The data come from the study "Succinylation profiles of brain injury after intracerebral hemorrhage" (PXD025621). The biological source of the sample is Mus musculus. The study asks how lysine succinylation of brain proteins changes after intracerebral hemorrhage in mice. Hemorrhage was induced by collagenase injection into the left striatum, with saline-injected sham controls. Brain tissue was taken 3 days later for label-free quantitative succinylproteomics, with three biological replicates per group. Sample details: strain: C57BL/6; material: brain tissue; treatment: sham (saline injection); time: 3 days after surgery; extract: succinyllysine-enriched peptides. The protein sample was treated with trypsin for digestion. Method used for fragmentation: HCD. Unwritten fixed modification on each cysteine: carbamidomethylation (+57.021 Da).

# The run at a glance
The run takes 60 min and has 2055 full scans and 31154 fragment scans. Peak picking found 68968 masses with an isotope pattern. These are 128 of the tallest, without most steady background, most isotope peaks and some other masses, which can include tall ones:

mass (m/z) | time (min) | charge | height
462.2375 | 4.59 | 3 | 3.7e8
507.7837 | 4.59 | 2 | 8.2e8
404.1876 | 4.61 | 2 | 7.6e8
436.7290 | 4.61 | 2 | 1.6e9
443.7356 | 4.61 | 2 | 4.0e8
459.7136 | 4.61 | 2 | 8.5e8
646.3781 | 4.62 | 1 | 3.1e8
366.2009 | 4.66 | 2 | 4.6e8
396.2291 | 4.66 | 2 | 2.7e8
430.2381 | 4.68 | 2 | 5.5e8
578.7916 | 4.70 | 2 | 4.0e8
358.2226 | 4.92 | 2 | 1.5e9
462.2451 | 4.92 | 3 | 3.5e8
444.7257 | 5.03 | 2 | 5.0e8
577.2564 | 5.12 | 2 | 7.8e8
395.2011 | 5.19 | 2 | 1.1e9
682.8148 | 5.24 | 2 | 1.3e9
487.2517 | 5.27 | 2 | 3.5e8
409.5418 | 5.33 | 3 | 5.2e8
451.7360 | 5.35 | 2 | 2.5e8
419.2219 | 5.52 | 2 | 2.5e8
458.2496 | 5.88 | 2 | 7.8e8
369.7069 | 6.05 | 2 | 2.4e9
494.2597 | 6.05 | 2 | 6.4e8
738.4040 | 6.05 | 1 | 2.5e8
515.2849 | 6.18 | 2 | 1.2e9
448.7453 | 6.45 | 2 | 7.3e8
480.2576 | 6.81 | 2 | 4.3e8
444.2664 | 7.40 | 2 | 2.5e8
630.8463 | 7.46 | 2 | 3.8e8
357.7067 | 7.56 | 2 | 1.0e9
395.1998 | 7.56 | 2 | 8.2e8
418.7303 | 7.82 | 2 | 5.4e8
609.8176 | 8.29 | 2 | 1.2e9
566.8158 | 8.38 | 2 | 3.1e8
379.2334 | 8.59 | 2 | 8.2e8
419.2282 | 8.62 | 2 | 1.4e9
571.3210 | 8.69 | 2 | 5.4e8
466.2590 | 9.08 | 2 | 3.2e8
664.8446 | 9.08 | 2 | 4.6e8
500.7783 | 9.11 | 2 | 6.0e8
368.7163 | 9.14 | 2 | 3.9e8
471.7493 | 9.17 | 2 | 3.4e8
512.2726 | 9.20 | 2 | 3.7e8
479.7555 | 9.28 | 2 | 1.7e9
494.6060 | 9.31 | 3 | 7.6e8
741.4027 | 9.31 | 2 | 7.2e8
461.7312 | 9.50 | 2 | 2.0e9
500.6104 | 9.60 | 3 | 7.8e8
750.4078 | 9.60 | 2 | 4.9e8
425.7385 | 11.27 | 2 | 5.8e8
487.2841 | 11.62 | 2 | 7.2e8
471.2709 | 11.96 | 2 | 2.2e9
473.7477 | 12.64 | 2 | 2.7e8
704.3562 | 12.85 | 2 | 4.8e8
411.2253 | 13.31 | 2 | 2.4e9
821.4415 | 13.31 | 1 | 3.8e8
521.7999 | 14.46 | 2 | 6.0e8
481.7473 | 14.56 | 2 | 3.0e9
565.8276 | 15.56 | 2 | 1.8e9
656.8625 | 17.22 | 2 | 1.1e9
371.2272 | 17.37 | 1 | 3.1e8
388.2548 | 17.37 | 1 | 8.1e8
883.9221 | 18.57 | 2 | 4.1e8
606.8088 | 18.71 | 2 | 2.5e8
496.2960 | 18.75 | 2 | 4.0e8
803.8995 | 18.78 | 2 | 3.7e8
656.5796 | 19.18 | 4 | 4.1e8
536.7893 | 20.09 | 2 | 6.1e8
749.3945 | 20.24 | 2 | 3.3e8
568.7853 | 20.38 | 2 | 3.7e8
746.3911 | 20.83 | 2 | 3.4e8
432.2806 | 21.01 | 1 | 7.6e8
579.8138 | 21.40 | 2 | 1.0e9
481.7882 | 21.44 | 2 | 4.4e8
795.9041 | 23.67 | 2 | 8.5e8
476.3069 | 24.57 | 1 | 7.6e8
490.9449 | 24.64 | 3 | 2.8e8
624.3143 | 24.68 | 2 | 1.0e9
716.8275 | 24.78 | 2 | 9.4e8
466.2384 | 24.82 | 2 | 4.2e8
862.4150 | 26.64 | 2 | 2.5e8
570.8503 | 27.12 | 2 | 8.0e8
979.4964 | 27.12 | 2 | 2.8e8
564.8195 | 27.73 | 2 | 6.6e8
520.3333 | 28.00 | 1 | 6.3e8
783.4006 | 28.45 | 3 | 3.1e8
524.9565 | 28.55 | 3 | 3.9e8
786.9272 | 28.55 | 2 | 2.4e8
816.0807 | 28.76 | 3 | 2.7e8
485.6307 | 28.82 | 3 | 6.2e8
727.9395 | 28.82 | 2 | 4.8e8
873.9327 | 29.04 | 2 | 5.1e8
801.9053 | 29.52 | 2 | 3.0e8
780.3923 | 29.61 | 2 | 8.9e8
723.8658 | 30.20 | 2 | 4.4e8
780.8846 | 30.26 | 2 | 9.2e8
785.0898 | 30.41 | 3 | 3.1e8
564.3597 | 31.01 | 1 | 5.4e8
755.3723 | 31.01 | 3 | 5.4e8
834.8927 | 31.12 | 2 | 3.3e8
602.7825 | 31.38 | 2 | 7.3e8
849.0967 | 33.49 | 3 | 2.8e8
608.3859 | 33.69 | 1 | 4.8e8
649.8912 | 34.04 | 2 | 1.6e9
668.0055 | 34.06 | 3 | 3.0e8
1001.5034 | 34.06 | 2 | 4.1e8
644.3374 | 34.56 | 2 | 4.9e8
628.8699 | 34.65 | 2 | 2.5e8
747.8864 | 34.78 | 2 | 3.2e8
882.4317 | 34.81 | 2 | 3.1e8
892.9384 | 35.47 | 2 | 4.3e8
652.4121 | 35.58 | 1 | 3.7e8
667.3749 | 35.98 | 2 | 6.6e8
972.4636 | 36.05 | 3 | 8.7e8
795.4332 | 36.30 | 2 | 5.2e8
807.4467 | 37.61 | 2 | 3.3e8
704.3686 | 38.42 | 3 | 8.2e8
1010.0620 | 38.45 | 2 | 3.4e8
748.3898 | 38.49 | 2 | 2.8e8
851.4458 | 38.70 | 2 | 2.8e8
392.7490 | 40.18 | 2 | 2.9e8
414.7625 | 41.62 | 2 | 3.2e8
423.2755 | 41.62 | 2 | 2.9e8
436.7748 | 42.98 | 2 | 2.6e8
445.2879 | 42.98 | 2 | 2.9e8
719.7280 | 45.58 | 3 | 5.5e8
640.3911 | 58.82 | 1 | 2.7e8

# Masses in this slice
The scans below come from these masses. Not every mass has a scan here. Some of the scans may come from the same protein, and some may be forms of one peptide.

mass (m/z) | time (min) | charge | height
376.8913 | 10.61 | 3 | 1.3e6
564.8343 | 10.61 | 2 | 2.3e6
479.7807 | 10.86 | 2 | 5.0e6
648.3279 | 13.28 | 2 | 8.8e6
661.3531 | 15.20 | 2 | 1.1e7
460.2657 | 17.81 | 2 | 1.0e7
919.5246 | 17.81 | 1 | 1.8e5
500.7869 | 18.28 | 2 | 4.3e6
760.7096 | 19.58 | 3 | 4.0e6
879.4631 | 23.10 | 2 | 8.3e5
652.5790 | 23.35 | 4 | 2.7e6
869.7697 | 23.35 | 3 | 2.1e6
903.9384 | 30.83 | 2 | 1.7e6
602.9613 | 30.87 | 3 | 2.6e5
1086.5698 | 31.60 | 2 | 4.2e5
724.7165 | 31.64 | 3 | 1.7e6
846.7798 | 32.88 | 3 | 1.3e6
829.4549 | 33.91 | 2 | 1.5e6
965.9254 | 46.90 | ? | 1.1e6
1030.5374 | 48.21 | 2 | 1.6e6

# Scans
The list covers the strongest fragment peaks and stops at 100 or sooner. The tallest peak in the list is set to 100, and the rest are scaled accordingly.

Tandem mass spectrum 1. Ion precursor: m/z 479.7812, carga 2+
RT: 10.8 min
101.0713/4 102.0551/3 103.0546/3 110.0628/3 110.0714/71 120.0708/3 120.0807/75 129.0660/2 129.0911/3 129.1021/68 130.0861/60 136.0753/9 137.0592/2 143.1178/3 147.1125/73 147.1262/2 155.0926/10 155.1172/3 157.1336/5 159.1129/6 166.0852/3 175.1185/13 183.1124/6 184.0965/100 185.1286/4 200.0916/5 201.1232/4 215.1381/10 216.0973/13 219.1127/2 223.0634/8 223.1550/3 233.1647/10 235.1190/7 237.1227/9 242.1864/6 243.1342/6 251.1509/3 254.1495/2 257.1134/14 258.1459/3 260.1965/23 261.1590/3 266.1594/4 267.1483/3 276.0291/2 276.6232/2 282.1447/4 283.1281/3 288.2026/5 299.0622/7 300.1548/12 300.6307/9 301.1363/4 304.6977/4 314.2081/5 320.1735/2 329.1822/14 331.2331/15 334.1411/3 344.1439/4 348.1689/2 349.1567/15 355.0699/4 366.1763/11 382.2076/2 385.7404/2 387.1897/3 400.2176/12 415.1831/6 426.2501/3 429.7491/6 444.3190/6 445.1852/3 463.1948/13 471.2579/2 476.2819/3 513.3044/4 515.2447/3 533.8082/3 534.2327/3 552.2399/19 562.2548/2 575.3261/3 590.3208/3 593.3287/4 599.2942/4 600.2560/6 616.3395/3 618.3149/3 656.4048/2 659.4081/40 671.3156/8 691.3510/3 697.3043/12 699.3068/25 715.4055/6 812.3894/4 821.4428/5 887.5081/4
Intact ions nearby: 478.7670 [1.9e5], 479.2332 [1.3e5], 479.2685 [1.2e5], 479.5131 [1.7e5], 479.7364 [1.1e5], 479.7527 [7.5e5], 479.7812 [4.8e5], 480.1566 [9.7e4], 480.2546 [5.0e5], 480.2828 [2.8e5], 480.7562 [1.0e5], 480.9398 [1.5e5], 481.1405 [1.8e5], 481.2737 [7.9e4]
Match: AK(succ)SQIALK [very strong, 99%]
Source protein: Malate dehydrogenase, cytoplasmic (Mdh1, P14152)
Ions assigned: 101.0713 (Q immonium); 129.1021 (y1-H2O); 130.0861 (y1-NH3); 147.1125 (y1); 242.1864 (y2-H2O); 260.1965 (y2); 282.1447 (b2-H2O); 283.1281 (b2-NH3); 300.1548 (b2); 314.2081 (y3-NH3); 329.1822 (int(SQI)); 331.2331 (y3); 387.1897 (b3); 400.2176 (int(SQIA)); 444.3190 (y4); 515.2447 (b4); 659.4081 (y6)

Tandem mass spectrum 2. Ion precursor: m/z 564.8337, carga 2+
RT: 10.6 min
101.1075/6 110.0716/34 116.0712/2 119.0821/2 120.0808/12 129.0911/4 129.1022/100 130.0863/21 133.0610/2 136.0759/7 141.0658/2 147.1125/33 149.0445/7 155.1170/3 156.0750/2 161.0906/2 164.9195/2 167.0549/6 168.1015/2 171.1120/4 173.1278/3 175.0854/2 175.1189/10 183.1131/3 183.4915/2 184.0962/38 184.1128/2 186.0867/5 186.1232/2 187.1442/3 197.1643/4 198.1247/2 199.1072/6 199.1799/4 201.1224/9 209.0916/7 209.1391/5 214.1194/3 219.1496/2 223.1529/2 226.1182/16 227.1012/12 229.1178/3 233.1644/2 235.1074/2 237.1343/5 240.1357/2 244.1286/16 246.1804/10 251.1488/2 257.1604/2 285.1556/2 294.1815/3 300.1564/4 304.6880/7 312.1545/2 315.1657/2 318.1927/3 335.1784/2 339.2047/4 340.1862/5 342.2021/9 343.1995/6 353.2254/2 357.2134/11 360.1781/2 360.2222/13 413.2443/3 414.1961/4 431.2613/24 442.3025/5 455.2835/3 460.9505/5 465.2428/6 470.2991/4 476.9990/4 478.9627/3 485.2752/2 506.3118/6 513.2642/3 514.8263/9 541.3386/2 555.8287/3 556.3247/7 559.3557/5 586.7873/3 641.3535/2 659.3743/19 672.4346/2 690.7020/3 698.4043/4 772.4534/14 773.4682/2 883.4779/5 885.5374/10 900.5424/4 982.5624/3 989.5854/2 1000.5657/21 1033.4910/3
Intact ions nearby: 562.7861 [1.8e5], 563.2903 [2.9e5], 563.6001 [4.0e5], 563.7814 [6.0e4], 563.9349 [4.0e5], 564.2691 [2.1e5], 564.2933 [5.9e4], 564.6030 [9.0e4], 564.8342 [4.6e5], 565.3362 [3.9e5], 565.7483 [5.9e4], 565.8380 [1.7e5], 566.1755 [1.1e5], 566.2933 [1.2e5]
Match: KDLLK(succ)ANVK [very strong, 99%]
Source protein: Malate dehydrogenase, cytoplasmic (Mdh1, P14152)
Ions assigned: 101.1075 (a1); 129.1022 (y1-H2O); 130.0863 (y1-NH3); 147.1125 (y1); 226.1182 (b2-H2O); 227.1012 (b2-NH3); 244.1286 (b2); 246.1804 (y2); 285.1556 (int(ANV)); 339.2047 (b3-H2O); 340.1862 (b3-NH3); 342.2021 (int(DLL)); 343.1995 (y3-NH3); 357.2134 (b3); 360.2222 (y3); 414.1961 (int(K(succ)AN)); 431.2613 (y4); 442.3025 (a4); 455.2835 (int(LLK(succ))); 470.2991 (b4); 513.2642 (int(K(succ)ANV)); 555.8287 (prec-H2O^2+); 556.3247 (prec-NH3^2+); 659.3743 (y5); 698.4043 (b5); 772.4534 (y6); 883.4779 (b7); 885.5374 (y7); 982.5624 (b8); 1000.5657 (y8)

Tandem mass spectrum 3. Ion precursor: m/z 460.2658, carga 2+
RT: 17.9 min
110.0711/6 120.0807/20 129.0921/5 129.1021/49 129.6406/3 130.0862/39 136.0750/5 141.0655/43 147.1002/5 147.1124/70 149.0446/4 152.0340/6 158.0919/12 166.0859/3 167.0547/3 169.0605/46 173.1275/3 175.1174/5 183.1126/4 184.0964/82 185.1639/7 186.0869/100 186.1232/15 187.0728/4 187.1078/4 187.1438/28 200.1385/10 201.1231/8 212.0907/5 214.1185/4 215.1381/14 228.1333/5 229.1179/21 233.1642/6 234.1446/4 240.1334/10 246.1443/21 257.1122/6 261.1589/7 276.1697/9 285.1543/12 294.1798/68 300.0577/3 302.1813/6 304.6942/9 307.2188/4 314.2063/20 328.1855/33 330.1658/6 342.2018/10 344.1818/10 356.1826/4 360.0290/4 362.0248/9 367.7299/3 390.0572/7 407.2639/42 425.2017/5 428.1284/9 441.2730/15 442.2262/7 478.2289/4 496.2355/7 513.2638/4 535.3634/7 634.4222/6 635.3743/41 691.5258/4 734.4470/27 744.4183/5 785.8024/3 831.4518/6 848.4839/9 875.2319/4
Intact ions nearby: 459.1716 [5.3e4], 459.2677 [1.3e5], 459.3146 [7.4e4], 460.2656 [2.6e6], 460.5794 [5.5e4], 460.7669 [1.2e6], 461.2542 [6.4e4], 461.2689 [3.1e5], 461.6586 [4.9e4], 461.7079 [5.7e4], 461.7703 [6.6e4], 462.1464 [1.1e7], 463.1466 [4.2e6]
Match: ANVK(succ)IFK [very strong, 99%]
Source protein: Malate dehydrogenase, cytoplasmic (Mdh1, P14152)
Ions assigned: 120.0807 (F immonium); 129.1021 (y1-H2O); 130.0862 (y1-NH3); 147.1124 (y1); 158.0919 (a2); 169.0605 (b2-NH3); 186.0869 (b2); 186.1232 (int(NV-CO)); 214.1185 (int(NV)); 233.1642 (int(IF-CO)); 261.1589 (int(IF)); 276.1697 (y2-H2O); 285.1543 (b3); 294.1798 (y2); 314.2063 (int(K(succ)I-CO)); 328.1855 (int(VK(succ))); 342.2018 (int(K(succ)I)); 407.2639 (y3); 442.2262 (int(NVK(succ))); 496.2355 (b4-NH3); 513.2638 (b4); 635.3743 (y4); 734.4470 (y5); 831.4518 (y6-NH3); 848.4839 (y6)

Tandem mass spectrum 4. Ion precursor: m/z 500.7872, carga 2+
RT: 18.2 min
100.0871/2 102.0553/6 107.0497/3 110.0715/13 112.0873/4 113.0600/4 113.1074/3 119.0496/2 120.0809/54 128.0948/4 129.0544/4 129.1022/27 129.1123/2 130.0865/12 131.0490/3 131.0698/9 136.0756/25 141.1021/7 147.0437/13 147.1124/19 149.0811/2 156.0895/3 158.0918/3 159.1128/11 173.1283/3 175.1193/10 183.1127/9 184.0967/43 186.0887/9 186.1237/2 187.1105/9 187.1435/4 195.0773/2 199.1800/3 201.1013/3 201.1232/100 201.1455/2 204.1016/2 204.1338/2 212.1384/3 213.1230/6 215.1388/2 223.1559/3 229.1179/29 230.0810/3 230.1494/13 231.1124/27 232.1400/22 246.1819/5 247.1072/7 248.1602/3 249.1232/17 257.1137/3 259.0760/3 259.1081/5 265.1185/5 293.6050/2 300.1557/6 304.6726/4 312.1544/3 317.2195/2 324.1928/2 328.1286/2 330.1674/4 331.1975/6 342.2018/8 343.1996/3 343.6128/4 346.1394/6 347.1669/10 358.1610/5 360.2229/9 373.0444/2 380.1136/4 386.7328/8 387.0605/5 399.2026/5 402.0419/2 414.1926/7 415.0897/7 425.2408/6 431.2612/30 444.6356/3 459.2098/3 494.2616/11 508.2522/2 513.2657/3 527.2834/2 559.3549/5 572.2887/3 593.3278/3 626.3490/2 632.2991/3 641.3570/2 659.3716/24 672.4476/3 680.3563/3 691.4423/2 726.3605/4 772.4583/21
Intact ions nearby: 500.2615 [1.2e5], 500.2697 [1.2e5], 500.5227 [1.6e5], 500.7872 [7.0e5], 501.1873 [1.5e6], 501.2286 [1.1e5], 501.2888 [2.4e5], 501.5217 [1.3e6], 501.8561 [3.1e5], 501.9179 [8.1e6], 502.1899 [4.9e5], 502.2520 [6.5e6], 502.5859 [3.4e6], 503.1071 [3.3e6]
Relative to scan 2, this peptide measures about 128.09 Da lighter. The peaks in common include that scan's y1, y2, y3, y4, y5 and y6. Moved by the same mass: scan 2's b3 to 229.1179 (b2 here), b4 to 342.2018 (b3 here).
Match: DLLK(succ)ANVK [very strong, 99%]
Source protein: Malate dehydrogenase, cytoplasmic (Mdh1, P14152)
Ions assigned: 129.1022 (y1-H2O); 130.0865 (y1-NH3); 147.1124 (y1); 201.1232 (a2); 229.1179 (b2); 246.1819 (y2); 324.1928 (b3-H2O); 342.2018 (b3); 343.1996 (y3-NH3); 360.2229 (y3); 386.7328 (y6^2+); 431.2612 (y4); 513.2657 (int(K(succ)ANV)); 527.2834 (int(LK(succ)AN)); 641.3570 (b5); 659.3716 (y5); 772.4583 (y6)

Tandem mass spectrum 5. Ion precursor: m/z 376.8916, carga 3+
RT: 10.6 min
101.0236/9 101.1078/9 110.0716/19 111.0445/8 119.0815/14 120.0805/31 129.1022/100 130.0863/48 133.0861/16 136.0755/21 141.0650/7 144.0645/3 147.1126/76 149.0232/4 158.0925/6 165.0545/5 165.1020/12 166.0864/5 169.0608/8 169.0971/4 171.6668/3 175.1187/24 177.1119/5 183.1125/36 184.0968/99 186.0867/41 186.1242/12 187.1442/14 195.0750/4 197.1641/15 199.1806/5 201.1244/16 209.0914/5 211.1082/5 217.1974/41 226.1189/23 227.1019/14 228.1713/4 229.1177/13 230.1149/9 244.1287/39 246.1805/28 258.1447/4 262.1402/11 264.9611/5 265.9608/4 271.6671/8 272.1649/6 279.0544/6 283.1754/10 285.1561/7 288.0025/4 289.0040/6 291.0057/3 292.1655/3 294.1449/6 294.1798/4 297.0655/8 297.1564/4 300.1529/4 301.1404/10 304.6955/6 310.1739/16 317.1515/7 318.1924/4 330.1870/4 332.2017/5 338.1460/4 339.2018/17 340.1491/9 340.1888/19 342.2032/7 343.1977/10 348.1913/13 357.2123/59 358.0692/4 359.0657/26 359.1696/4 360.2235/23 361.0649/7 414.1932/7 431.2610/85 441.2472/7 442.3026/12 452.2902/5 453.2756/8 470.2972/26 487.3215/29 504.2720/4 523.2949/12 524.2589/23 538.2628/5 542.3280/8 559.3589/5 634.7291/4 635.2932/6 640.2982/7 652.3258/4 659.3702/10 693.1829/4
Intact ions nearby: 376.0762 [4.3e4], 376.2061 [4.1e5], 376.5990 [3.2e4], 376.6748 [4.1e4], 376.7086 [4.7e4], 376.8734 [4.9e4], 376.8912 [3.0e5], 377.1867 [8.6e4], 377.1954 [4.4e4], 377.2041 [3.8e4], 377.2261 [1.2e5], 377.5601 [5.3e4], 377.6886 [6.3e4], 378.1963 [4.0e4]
Same neutral mass as scan 2, in a different charge state and at about the same time. Shared peaks include scan 2's b2, b3, b4, y1, y2, y3, y4 and y5.
Match: KDLLK(succ)ANVK [very strong, 99%]
Source protein: Malate dehydrogenase, cytoplasmic (Mdh1, P14152)
Ions assigned: 101.1078 (a1); 129.1022 (y1-H2O); 130.0863 (y1-NH3); 147.1126 (y1); 226.1189 (b2-H2O); 227.1019 (b2-NH3); 228.1713 (y2-H2O); 244.1287 (b2); 246.1805 (y2); 285.1561 (int(ANV)); 330.1870 (y5^2+); 339.2018 (b3-H2O); 340.1888 (b3-NH3); 342.2032 (int(DLL)); 343.1977 (y3-NH3); 357.2123 (b3); 360.2235 (y3); 431.2610 (y4); 442.3026 (a4); 452.2902 (b4-H2O); 470.2972 (b4); 659.3702 (y5)

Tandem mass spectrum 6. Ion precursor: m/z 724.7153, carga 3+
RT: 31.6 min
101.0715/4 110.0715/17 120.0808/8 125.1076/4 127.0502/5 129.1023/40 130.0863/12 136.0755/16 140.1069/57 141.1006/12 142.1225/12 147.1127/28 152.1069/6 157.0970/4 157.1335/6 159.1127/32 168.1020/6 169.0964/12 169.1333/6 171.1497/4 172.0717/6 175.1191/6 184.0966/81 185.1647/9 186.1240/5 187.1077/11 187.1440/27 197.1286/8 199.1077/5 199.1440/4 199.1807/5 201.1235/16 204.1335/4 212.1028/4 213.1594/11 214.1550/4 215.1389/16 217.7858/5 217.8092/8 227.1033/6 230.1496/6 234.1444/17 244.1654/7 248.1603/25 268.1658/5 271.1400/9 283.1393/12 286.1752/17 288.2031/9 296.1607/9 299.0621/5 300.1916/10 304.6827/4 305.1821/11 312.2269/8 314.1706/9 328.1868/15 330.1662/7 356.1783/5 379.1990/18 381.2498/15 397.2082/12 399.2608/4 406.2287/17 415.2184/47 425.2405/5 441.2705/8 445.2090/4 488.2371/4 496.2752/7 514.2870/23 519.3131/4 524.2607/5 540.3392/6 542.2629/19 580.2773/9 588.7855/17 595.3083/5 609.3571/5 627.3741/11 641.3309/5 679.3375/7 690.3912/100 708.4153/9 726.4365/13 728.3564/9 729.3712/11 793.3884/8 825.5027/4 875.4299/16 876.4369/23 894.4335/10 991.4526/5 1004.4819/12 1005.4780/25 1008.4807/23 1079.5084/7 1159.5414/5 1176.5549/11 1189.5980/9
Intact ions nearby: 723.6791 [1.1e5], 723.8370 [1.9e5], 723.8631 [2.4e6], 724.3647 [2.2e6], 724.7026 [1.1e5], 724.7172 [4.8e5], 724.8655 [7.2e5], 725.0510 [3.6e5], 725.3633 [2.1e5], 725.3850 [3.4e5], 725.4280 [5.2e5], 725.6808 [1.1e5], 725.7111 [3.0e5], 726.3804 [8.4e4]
Match: SVK(succ)VIVVGNPANTNCLTASK [very strong, 99%]
Source protein: Malate dehydrogenase, cytoplasmic (Mdh1, P14152)
Ions assigned: 129.1023 (y1-H2O); 130.0863 (y1-NH3); 147.1127 (y1); 157.0970 (int(VG)); 159.1127 (a2); 169.0964 (b2-H2O); 171.1497 (int(VV-CO)); 172.0717 (int(GN)); 185.1647 (int(VI-CO)); 187.1077 (b2); 187.1440 (int(LT-CO)); 197.1286 (int(LT-H2O)); 199.1077 (b3-H2O^2+); 199.1440 (int(VV)); 212.1028 (int(NP)); 213.1594 (int(VI)); 215.1389 (int(LT)); 234.1444 (y2); 268.1658 (int(LTA-H2O)); 271.1400 (int(VGN)); 283.1393 (int(NPA)); 286.1752 (int(LTA)); 300.1916 (int(VK(succ)-CO)); 305.1821 (y3); 312.2269 (int(VIV)); 328.1868 (int(VK(succ))); 397.2082 (b3-H2O); 406.2287 (y4); 415.2184 (b3); 441.2705 (int(K(succ)VI)); 496.2752 (b4-H2O); 514.2870 (b4); 519.3131 (y5); 540.3392 (int(VK(succ)VI)); 580.2773 (y11-NH3^2+); 588.7855 (y11^2+); 609.3571 (b5-H2O); 627.3741 (b5); 679.3375 (y6); 726.4365 (b6); 793.3884 (y7); 825.5027 (b7); 894.4335 (y8); 991.4526 (y9-NH3); 1008.4807 (y9); 1079.5084 (y10); 1159.5414 (y11-NH3); 1176.5549 (y11)

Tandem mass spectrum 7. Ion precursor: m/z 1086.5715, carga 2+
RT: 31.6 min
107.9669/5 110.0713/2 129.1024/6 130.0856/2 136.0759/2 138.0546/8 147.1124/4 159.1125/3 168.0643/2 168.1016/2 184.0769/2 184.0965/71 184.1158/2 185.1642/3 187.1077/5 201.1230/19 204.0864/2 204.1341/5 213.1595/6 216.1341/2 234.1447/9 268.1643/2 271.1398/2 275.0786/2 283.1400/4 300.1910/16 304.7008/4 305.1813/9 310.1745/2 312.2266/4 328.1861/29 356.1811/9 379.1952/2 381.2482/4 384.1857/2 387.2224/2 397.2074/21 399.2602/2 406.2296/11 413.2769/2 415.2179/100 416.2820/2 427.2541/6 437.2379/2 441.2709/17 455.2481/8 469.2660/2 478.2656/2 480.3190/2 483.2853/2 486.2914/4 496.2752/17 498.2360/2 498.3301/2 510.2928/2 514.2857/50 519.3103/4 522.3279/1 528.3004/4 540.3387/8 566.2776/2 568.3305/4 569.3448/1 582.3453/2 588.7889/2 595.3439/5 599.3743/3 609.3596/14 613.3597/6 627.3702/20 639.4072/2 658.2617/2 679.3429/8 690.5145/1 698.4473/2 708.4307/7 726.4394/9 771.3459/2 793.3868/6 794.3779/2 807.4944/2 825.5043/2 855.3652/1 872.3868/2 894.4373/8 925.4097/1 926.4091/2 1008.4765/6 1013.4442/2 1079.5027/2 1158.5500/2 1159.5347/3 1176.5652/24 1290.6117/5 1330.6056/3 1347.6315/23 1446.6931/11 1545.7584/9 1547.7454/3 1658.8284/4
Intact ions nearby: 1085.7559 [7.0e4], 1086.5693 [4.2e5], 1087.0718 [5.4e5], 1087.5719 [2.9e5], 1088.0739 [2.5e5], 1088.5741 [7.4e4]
Same neutral mass as scan 6, at another charge and at about the same time. The peaks in common include scan 6's y5, y6, y7, y8, y9, y10, y11 and y11^2+.
Match: SVK(succ)VIVVGNPANTNCLTASK [very strong, 99%]
Source protein: Malate dehydrogenase, cytoplasmic (Mdh1, P14152)
Ions assigned: 129.1024 (y1-H2O); 130.0856 (y1-NH3); 147.1124 (y1); 159.1125 (a2); 185.1642 (int(VI-CO)); 187.1077 (b2); 213.1595 (int(VI)); 216.1341 (y2-H2O); 234.1447 (y2); 271.1398 (int(VGN)); 275.0786 (int(NC)); 283.1400 (int(NPA)); 300.1910 (int(VK(succ)-CO)); 305.1813 (y3); 312.2266 (int(VIV)); 328.1861 (int(VK(succ))); 384.1857 (int(PANT)); 387.2224 (a3); 397.2074 (b3-H2O); 406.2296 (y4); 415.2179 (b3); 427.2541 (int(VK(succ)V)); 441.2709 (int(K(succ)VI)); 486.2914 (a4); 496.2752 (b4-H2O); 514.2857 (b4); 519.3103 (y5); 540.3387 (int(VK(succ)VI)); 588.7889 (y11^2+); 599.3743 (a5); 609.3596 (b5-H2O); 627.3702 (b5); 658.2617 (int(PANTNC)); 679.3429 (y6); 698.4473 (a6); 708.4307 (b6-H2O); 726.4394 (b6); 793.3868 (y7); 807.4944 (b7-H2O); 825.5043 (b7); 894.4373 (y8); 1008.4765 (y9); 1079.5027 (y10); 1158.5500 (y11-H2O); 1159.5347 (y11-NH3); 1176.5652 (y11); 1290.6117 (y12); 1330.6056 (y13-NH3); 1347.6315 (y13); 1446.6931 (y14); 1545.7584 (y15)

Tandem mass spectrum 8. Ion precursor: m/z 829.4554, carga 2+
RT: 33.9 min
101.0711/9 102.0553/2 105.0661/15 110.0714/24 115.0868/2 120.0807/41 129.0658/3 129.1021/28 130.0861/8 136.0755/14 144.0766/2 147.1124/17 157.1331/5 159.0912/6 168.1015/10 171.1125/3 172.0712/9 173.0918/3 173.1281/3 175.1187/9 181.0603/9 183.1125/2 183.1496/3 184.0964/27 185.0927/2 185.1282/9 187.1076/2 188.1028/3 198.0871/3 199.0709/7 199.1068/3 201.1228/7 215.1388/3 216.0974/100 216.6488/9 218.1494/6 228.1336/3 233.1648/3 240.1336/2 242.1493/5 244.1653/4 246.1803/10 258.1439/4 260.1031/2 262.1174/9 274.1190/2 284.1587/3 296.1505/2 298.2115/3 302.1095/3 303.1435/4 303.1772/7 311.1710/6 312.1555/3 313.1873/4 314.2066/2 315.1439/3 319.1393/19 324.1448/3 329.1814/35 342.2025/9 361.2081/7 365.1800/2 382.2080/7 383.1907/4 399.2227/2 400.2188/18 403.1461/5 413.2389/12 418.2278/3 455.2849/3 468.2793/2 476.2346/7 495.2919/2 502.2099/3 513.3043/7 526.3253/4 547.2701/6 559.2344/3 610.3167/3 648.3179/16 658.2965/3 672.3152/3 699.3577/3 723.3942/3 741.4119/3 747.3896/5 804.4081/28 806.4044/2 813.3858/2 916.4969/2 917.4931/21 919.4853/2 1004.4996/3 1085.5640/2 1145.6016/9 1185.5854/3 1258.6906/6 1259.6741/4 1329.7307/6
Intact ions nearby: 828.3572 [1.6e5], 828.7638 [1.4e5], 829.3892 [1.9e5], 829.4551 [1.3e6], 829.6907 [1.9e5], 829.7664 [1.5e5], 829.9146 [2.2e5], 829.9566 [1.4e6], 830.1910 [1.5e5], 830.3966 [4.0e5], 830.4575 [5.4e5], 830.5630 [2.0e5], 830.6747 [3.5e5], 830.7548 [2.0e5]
Match: SQIALK(succ)LGVTADDVK [very strong, 99%]
Source protein: Malate dehydrogenase, cytoplasmic (Mdh1, P14152)
Ions assigned: 101.0711 (Q immonium); 129.1021 (y1-H2O); 130.0861 (y1-NH3); 147.1124 (y1); 157.1331 (int(IA-CO)); 171.1125 (int(LG)); 173.0918 (int(TA)); 173.1281 (int(VT-CO)); 183.1125 (int(VT-H2O)); 185.1282 (int(IA)); 188.1028 (a2); 198.0871 (b2-H2O); 199.0709 (b2-NH3); 201.1228 (int(VT)); 216.0974 (b2); 240.1336 (int(GVT-H2O)); 242.1493 (int(QI)); 246.1803 (y2); 258.1439 (int(GVT)); 298.2115 (int(IAL)); 311.1710 (b3-H2O); 312.1555 (b3-NH3); 313.1873 (int(QIA)); 314.2066 (int(LK(succ)-CO)); 329.1814 (b3); 342.2025 (int(LK(succ))); 361.2081 (y3); 382.2080 (b4-H2O); 383.1907 (b4-NH3); 399.2227 (int(K(succ)LG)); 400.2188 (b4); 403.1461 (int(TADD)); 413.2389 (int(ALK(succ))); 455.2849 (int(LK(succ)L)); 476.2346 (y4); 495.2919 (b5-H2O); 513.3043 (b5); 526.3253 (int(IALK(succ))); 547.2701 (y5); 648.3179 (y6); 741.4119 (b6); 747.3896 (y7); 804.4081 (y8); 917.4931 (y9); 1145.6016 (y10); 1258.6906 (y11); 1329.7307 (y12)

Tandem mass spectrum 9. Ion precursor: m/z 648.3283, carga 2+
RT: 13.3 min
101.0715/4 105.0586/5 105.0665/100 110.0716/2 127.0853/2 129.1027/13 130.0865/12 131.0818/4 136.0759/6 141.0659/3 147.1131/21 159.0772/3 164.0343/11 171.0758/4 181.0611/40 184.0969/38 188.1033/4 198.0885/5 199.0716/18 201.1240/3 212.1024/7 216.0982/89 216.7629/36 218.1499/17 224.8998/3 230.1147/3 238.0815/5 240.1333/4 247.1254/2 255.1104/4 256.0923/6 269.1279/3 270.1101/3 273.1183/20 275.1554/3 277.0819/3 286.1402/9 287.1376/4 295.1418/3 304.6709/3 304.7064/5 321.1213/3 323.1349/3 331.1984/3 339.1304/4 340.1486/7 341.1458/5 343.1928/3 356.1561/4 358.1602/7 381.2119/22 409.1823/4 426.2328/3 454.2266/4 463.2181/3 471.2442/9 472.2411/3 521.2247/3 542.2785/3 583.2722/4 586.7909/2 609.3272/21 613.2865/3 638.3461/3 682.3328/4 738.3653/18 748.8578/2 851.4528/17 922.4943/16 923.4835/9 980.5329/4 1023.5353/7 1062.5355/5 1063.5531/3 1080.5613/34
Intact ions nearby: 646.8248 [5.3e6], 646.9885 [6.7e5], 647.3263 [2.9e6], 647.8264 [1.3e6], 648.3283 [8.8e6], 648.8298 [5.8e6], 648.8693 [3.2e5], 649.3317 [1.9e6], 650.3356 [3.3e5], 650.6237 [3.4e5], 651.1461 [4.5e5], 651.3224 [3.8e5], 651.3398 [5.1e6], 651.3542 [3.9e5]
Match: SQGTALEK(succ)YAK [very strong, 99%]
Source protein: Malate dehydrogenase, cytoplasmic (Mdh1, P14152)
Ions assigned: 101.0715 (Q immonium); 129.1027 (y1-H2O); 130.0865 (y1-NH3); 131.0818 (int(GT-CO)); 136.0759 (Y immonium); 141.0659 (int(GT-H2O)); 147.1131 (y1); 159.0772 (int(GT)); 188.1033 (a2); 198.0885 (b2-H2O); 199.0716 (b2-NH3); 201.1240 (y2-NH3); 212.1024 (int(GTA-H2O)); 216.0982 (b2); 218.1499 (y2); 230.1147 (int(GTA)); 255.1104 (b3-H2O); 256.0923 (b3-NH3); 273.1183 (b3); 287.1376 (int(QGT)); 340.1486 (int(EK(succ)-H2O)); 356.1561 (b4-H2O); 358.1602 (int(EK(succ))); 381.2119 (y3); 426.2328 (y6^2+); 463.2181 (int(K(succ)YA)); 471.2442 (int(LEK(succ))); 521.2247 (int(EK(succ)Y)); 609.3272 (y4); 738.3653 (y5); 851.4528 (y6); 922.4943 (y7); 1023.5353 (y8); 1062.5355 (y9-H2O); 1080.5613 (y9)

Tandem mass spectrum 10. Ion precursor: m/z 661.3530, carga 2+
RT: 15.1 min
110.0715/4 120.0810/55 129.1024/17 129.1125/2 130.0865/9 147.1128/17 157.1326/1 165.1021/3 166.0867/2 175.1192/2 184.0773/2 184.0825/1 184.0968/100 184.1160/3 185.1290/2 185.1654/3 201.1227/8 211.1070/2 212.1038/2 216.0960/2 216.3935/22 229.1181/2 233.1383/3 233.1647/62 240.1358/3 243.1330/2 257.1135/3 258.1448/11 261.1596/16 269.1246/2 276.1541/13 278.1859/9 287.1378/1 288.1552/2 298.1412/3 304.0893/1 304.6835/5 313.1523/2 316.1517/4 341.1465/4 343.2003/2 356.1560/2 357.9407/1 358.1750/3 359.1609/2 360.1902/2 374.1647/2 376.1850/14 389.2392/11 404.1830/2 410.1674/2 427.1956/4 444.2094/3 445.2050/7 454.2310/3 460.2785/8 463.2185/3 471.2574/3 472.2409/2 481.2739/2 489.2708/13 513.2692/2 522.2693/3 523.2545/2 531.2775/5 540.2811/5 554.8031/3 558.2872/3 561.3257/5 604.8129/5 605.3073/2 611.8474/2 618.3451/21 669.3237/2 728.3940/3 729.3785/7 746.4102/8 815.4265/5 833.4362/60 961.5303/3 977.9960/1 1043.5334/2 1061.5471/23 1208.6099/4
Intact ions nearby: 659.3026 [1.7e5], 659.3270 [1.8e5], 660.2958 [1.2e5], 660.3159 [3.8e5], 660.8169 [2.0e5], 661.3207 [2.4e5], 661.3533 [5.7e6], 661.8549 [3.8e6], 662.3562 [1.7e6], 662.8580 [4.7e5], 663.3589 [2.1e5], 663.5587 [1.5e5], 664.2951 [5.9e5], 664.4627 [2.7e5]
Match: IFK(succ)SQGTALEK [very strong, 99%]
Source protein: Malate dehydrogenase, cytoplasmic (Mdh1, P14152)
Ions assigned: 120.0810 (F immonium); 129.1024 (y1-H2O); 130.0865 (y1-NH3); 147.1128 (y1); 157.1326 (int(AL-CO)); 185.1290 (int(AL)); 216.0960 (int(SQ)); 233.1647 (a2); 243.1330 (int(LE)); 258.1448 (y2-H2O); 261.1596 (b2); 276.1541 (y2); 288.1552 (int(K(succ)S-CO)); 298.1412 (int(K(succ)S-H2O)); 316.1517 (int(K(succ)S)); 343.2003 (int(GTAL)); 358.1750 (int(QGTA)); 374.1647 (int(SQGT)); 376.1850 (int(FK(succ))); 389.2392 (y3); 444.2094 (int(K(succ)SQ)); 445.2050 (int(FK(succ)S-H2O)); 460.2785 (y4); 463.2185 (int(FK(succ)S)); 471.2574 (b3-H2O); 472.2409 (b3-NH3); 489.2708 (b3); 522.2693 (y9-H2O^2+); 531.2775 (y9^2+); 558.2872 (b4-H2O); 561.3257 (y5); 604.8129 (y10^2+); 618.3451 (y6); 728.3940 (y7-H2O); 729.3785 (y7-NH3); 746.4102 (y7); 815.4265 (y8-H2O); 833.4362 (y8); 1043.5334 (y9-H2O); 1061.5471 (y9); 1208.6099 (y10)

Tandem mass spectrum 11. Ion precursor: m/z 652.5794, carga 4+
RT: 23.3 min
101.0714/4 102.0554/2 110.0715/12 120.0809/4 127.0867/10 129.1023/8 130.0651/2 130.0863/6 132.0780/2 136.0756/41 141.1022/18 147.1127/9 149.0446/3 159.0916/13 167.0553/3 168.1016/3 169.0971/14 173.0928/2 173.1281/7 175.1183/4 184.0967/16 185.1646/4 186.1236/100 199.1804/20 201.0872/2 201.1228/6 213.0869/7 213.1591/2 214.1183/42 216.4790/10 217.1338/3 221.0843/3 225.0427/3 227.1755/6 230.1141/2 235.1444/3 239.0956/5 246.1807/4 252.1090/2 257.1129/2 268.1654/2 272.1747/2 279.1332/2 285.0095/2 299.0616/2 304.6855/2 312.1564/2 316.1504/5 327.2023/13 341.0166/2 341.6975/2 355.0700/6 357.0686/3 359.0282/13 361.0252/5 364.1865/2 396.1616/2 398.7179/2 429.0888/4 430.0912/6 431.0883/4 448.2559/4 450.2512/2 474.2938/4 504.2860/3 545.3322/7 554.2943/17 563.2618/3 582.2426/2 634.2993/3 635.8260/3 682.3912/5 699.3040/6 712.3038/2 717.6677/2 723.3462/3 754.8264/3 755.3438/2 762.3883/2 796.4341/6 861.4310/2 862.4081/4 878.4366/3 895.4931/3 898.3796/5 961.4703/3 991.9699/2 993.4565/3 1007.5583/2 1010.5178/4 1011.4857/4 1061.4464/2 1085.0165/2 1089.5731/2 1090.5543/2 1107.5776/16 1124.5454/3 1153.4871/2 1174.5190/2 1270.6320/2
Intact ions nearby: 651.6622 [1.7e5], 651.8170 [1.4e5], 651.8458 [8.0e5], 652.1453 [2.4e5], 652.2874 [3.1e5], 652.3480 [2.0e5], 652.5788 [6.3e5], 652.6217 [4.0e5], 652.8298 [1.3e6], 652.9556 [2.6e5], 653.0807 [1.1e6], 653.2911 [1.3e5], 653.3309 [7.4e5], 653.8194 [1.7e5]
Match: NVIIWGNHSSTQYPDVNHAK(succ)VK [very strong, 99%]
Source protein: Malate dehydrogenase, cytoplasmic (Mdh1, P14152)
Ions assigned: 101.0714 (Q immonium); 110.0715 (H immonium); 129.1023 (y1-H2O); 130.0863 (y1-NH3); 136.0756 (Y immonium); 147.1127 (y1); 159.0916 (W immonium); 185.1646 (int(VI-CO)); 186.1236 (a2); 199.1804 (int(II-CO)); 213.0869 (int(PD)); 213.1591 (int(VI)); 214.1183 (b2); 227.1755 (int(II)); 230.1141 (int(TQ)); 246.1807 (y2); 252.1090 (int(NH)); 312.1564 (int(PDV)); 327.2023 (b3); 341.6975 (y5^2+); 396.1616 (int(GNHS)); 398.7179 (y6^2+); 448.2559 (y7^2+); 474.2938 (y3); 545.3322 (y4); 554.2943 (y9^2+); 635.8260 (y10^2+); 682.3912 (y5); 723.3462 (y18^3+); 796.4341 (y6); 895.4931 (y7); 1010.5178 (y8); 1089.5731 (y9-H2O); 1090.5543 (b10-H2O); 1107.5776 (y9); 1270.6320 (y10)

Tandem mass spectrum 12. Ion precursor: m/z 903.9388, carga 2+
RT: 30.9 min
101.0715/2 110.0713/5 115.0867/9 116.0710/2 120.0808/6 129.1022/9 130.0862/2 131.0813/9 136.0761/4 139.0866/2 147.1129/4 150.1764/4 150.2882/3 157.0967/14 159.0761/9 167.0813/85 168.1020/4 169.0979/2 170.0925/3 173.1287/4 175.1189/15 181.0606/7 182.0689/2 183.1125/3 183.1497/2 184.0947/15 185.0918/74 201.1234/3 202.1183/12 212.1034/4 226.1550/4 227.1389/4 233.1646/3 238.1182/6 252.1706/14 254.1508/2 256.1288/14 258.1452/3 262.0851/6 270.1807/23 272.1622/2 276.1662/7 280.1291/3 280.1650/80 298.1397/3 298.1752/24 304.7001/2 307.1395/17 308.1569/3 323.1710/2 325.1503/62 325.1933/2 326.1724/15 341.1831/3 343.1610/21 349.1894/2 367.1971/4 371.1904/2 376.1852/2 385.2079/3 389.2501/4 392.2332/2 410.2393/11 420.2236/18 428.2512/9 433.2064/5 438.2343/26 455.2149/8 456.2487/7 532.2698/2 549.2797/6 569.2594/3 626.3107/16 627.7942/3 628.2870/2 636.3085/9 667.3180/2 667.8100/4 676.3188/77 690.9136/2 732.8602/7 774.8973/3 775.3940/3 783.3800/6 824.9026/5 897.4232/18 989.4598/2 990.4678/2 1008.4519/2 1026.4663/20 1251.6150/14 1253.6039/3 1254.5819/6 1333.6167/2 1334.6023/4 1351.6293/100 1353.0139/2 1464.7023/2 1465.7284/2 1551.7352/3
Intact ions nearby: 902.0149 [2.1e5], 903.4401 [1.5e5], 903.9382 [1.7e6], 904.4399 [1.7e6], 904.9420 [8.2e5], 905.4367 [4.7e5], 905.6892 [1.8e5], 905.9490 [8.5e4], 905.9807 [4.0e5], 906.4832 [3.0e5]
Match: SAPSIPK(succ)ENFSCLTR [very strong, 99%]
Source protein: Malate dehydrogenase, cytoplasmic (Mdh1, P14152)
Ions assigned: 120.0808 (F immonium); 131.0813 (a2); 157.0967 (int(PS-CO)); 159.0761 (b2); 167.0813 (int(PS-H2O)); 169.0979 (int(AP)); 173.1287 (int(SI-CO)); 175.1189 (y1); 183.1125 (int(SI-H2O)); 185.0918 (int(PS)); 201.1234 (int(SI)); 238.1182 (b3-H2O); 256.1288 (b3); 276.1662 (y2); 280.1650 (int(PSI-H2O)); 298.1752 (int(PSI)); 325.1503 (b4-H2O); 326.1724 (int(PK(succ))); 343.1610 (b4); 389.2501 (y3); 428.2512 (a5); 438.2343 (b5-H2O); 455.2149 (int(PK(succ)E)); 456.2487 (b5); 549.2797 (y4); 569.2594 (int(PK(succ)EN)); 627.7942 (y9^2+); 636.3085 (y5); 667.3180 (y10-H2O^2+); 667.8100 (y10-NH3^2+); 676.3188 (y10^2+); 732.8602 (y11^2+); 783.3800 (y6); 824.9026 (y13^2+); 897.4232 (y7); 1008.4519 (y8-H2O); 1026.4663 (y8); 1254.5819 (y9); 1333.6167 (y10-H2O); 1334.6023 (y10-NH3); 1351.6293 (y10); 1464.7023 (y11); 1551.7352 (y12)

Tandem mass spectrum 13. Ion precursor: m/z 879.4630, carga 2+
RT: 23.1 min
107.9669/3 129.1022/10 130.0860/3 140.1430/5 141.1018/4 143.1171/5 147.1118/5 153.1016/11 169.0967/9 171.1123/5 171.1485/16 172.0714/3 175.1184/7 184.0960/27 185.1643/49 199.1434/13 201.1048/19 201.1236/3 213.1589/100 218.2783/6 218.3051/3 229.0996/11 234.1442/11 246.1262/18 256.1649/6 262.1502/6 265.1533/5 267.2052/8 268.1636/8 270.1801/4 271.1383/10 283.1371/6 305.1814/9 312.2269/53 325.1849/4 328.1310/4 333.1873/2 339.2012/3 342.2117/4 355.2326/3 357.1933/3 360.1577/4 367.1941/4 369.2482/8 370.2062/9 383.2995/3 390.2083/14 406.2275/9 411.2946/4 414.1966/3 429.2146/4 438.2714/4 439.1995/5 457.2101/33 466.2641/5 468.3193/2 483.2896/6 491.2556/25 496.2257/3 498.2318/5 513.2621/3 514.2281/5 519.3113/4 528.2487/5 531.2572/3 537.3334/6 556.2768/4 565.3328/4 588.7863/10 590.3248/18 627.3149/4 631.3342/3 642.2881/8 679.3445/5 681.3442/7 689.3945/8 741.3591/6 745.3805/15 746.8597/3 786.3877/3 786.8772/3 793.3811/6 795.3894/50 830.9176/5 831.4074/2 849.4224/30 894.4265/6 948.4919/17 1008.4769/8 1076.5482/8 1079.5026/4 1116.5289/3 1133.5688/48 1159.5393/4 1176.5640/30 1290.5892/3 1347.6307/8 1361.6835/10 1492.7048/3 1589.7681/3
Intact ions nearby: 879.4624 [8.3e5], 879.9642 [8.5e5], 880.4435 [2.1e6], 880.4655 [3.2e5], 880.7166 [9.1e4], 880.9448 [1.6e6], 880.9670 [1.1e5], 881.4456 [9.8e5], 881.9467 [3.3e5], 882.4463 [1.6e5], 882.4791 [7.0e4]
Compared with scan 6, this peptide measures about 414.21 Da lighter. Recurring here: scan 6's y5, y6, y7, y8, y9, y10, y11 and y11^2+. Moved by the same mass: that scan's b5 to 213.1589 (b2 here), b6 to 312.2269 (b3 here), b7 to 411.2946 (b4 here).
Match: VIVVGNPANTNCLTASK [very strong, 99%]
Source protein: Malate dehydrogenase, cytoplasmic (Mdh1, P14152)
Ions assigned: 129.1022 (y1-H2O); 130.0860 (y1-NH3); 147.1118 (y1); 185.1643 (a2); 213.1589 (b2); 234.1442 (y2); 256.1649 (int(VVG)); 271.1383 (int(VGN)); 283.1371 (int(NPA)); 305.1814 (y3); 312.2269 (b3); 369.2482 (int(IVVG)); 370.2062 (int(VVGN)); 383.2995 (a4); 406.2275 (y4); 411.2946 (b4); 439.1995 (y8-NH3^2+); 468.3193 (b5); 496.2257 (y9-NH3^2+); 498.2318 (int(PANTN)); 519.3113 (y5); 531.2572 (y10-H2O^2+); 565.3328 (b6-NH3); 588.7863 (y11^2+); 679.3445 (y6); 793.3811 (y7); 894.4265 (y8); 1008.4769 (y9); 1079.5026 (y10); 1159.5393 (y11-NH3); 1176.5640 (y11); 1290.5892 (y12); 1347.6307 (y13)

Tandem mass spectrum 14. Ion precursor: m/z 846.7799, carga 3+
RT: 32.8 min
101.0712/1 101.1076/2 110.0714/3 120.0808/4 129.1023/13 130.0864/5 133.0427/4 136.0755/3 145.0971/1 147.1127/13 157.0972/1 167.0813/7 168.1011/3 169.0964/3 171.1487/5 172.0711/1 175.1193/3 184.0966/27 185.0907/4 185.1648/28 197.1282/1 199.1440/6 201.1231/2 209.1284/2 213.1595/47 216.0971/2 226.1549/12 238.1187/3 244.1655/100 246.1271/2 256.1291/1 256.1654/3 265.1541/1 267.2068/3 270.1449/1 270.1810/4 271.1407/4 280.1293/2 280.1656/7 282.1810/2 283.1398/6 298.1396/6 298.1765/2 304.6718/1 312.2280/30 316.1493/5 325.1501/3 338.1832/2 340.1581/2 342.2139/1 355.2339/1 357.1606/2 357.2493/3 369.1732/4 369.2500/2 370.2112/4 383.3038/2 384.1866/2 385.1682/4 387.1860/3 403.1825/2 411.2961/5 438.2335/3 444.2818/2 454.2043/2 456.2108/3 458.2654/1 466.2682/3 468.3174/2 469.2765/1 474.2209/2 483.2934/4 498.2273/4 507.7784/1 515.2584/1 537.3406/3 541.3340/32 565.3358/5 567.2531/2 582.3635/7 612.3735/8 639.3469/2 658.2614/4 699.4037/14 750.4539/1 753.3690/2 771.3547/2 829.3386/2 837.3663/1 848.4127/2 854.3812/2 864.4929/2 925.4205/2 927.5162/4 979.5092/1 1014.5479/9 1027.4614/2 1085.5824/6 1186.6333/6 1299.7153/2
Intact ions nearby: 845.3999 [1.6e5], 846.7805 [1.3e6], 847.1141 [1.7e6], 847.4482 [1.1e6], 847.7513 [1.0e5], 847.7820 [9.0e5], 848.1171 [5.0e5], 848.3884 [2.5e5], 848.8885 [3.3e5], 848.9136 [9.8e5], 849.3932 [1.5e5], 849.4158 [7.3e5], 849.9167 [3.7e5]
Against scan 13, this peptide measures about 780.41 Da heavier. The peaks in common include that scan's b2, b3, b4, b5 and y1. Moved by the same mass: scan 13's y2 to 1014.5479 (y9 here), y3 to 1085.5824 (y10 here), y4 to 1186.6333 (y11 here), y5 to 1299.7153 (y12 here).
Match: VIVVGNPANTNCLTASK(succ)SAPSIPK [very strong, 99%]
Source protein: Malate dehydrogenase, cytoplasmic (Mdh1, P14152)
Ions assigned: 101.1076 (K immonium); 129.1023 (y1-H2O); 130.0864 (y1-NH3); 133.0427 (C(cam) immonium); 147.1127 (y1); 157.0972 (int(VG)); 167.0813 (int(PS-H2O)); 169.0964 (int(PA)); 171.1487 (int(VV-CO)); 172.0711 (int(GN)); 185.0907 (int(PS)); 185.1648 (a2); 199.1440 (int(VV)); 201.1231 (int(SI)); 213.1595 (b2); 216.0971 (int(NT)); 226.1549 (y2-H2O); 238.1187 (int(SAP-H2O)); 244.1655 (y2); 256.1291 (int(SAP)); 256.1654 (int(VVG)); 271.1407 (int(VGN)); 283.1398 (int(NPA)); 298.1396 (int(SK(succ)-H2O)); 298.1765 (y6-NH3^2+); 312.2280 (b3); 316.1493 (int(SK(succ))); 357.2493 (y3); 369.2500 (int(IVVG)); 370.2112 (int(VVGN)); 383.3038 (a4); 384.1866 (int(PANT)); 387.1860 (int(ASK(succ))); 403.1825 (int(SK(succ)S)); 411.2961 (b4); 444.2818 (y4); 468.3174 (b5); 474.2209 (int(ASK(succ)S)); 498.2273 (int(PANTN)); 507.7784 (y9^2+); 541.3340 (y5); 565.3358 (b6-NH3); 582.3635 (b6); 612.3735 (y6); 658.2614 (int(PANTNC)); 699.4037 (y7); 750.4539 (b8); 864.4929 (b9); 927.5162 (y8); 1014.5479 (y9); 1085.5824 (y10); 1186.6333 (y11); 1299.7153 (y12)

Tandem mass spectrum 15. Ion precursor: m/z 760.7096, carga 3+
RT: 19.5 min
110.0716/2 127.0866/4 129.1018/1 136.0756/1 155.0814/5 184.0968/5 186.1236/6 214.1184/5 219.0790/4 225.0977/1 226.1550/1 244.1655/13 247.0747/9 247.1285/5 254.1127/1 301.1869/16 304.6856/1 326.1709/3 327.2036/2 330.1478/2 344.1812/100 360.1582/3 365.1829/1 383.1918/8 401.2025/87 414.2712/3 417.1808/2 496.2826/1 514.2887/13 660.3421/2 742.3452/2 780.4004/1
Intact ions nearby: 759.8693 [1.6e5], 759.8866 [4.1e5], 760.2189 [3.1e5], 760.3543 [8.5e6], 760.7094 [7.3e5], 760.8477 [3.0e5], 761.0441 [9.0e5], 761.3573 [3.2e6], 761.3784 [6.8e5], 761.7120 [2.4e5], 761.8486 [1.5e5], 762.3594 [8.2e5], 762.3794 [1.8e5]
Relative to scan 11, this peptide measures about 327.18 Da lighter. The peaks in common include that scan's b2 and b3. Moved by the same mass: scan 11's y9 to 780.4004 (y7 here).
Match: NVIIWGNHSSTQYPDVNHAK [weak, 60%]
Source protein: Malate dehydrogenase, cytoplasmic (Mdh1, P14152), if the peptide is right
Ions assigned: 110.0716 (H immonium); 129.1018 (y1-H2O); 136.0756 (Y immonium); 186.1236 (a2); 214.1184 (b2); 327.2036 (b3); 742.3452 (y13^2+); 780.4004 (y7)

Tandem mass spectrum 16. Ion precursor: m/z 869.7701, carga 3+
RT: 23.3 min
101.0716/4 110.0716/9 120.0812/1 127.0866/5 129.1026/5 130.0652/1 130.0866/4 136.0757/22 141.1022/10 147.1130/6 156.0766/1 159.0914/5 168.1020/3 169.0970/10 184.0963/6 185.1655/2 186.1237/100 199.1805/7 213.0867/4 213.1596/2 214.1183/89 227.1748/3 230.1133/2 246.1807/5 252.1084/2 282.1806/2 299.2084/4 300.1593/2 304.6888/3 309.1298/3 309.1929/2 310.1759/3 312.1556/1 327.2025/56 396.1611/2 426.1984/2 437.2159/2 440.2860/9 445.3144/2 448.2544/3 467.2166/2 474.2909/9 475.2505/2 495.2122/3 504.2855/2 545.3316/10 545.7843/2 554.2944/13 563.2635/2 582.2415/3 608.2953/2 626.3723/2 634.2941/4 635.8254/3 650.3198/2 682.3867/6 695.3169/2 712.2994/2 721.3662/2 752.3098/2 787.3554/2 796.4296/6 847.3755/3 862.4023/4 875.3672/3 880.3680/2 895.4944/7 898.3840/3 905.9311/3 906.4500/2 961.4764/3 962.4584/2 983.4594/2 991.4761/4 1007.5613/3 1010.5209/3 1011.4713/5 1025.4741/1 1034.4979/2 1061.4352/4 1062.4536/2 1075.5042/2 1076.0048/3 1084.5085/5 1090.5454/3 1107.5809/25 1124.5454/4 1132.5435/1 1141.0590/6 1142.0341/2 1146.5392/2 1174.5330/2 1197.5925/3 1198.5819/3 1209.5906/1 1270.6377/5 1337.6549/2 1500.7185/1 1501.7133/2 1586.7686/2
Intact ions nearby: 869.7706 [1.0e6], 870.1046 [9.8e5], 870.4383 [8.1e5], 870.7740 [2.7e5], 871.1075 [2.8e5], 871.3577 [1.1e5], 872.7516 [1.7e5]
The same neutral mass as scan 11, at another charge and at about the same time. Recurring here: that scan's y6, y7, y7^2+, y8, y9, y9^2+, y10 and y10^2+.
Match: NVIIWGNHSSTQYPDVNHAK(succ)VK [very strong, 99%]
Source protein: Malate dehydrogenase, cytoplasmic (Mdh1, P14152)
Ions assigned: 101.0716 (Q immonium); 110.0716 (H immonium); 129.1026 (y1-H2O); 130.0866 (y1-NH3); 136.0757 (Y immonium); 147.1130 (y1); 159.0914 (W immonium); 185.1655 (int(VI-CO)); 186.1237 (a2); 199.1805 (int(II-CO)); 213.0867 (int(PD)); 213.1596 (int(VI)); 214.1183 (b2); 227.1748 (int(II)); 230.1133 (int(TQ)); 246.1807 (y2); 252.1084 (int(NH)); 299.2084 (a3); 309.1298 (int(GNH)); 309.1929 (b3-H2O); 310.1759 (b3-NH3); 312.1556 (int(PDV)); 327.2025 (b3); 396.1611 (int(GNHS)); 426.1984 (int(PDVN)); 437.2159 (int(HAK(succ))); 440.2860 (b4); 448.2544 (y7^2+); 474.2909 (y3); 495.2122 (int(WGNH)); 545.3316 (y4); 545.7843 (b10-H2O^2+); 554.2944 (y9^2+); 626.3723 (b5); 634.2941 (int(PDVNHA)); 635.8254 (y10^2+); 682.3867 (y5); 796.4296 (y6); 895.4944 (y7); 905.9311 (y15^2+); 906.4500 (b16^2+); 991.4761 (y17^2+); 1010.5209 (y8); 1075.5042 (y18-H2O^2+); 1076.0048 (y18-NH3^2+); 1084.5085 (y18^2+); 1090.5454 (b10-H2O); 1107.5809 (y9); 1132.5435 (y19-NH3^2+); 1141.0590 (y19^2+); 1197.5925 (y20^2+); 1209.5906 (b11); 1270.6377 (y10); 1337.6549 (b12); 1500.7185 (b13); 1501.7133 (b13 iso1); 1586.7686 (y13)

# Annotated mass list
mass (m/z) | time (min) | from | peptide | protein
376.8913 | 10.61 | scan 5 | KDLLK(succ)ANVK | Mdh1
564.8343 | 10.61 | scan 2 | KDLLK(succ)ANVK | Mdh1
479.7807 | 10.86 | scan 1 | AK(succ)SQIALK | Mdh1
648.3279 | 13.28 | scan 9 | SQGTALEK(succ)YAK | Mdh1
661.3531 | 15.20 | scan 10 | IFK(succ)SQGTALEK | Mdh1
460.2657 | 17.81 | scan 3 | ANVK(succ)IFK | Mdh1
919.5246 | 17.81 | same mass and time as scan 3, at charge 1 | ANVK(succ)IFK | Mdh1
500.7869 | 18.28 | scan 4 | DLLK(succ)ANVK | Mdh1
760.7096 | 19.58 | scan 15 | NVIIWGNHSSTQYPDVNHAK (uncertain) | Mdh1, if the peptide is right
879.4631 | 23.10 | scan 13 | VIVVGNPANTNCLTASK | Mdh1
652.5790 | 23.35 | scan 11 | NVIIWGNHSSTQYPDVNHAK(succ)VK | Mdh1
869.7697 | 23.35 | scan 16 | NVIIWGNHSSTQYPDVNHAK(succ)VK | Mdh1
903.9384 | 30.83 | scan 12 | SAPSIPK(succ)ENFSCLTR | Mdh1
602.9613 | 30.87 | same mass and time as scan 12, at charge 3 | SAPSIPK(succ)ENFSCLTR | Mdh1
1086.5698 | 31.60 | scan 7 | SVK(succ)VIVVGNPANTNCLTASK | Mdh1
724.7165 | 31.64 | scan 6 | SVK(succ)VIVVGNPANTNCLTASK | Mdh1
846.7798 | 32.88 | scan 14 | VIVVGNPANTNCLTASK(succ)SAPSIPK | Mdh1
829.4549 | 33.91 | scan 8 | SQIALK(succ)LGVTADDVK | Mdh1
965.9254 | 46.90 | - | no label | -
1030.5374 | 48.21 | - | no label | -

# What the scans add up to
- Scans 1, 2, 3, 4, 5, 6, 7, 8, 9, 10, 11, 12, 13, 14 and 16: 12 peptides of Malate dehydrogenase, cytoplasmic (Mdh1, P14152). These scans cover residues 99-121, 123-157 and 163-201 of its 334 residues. Scan 15 may belong here too.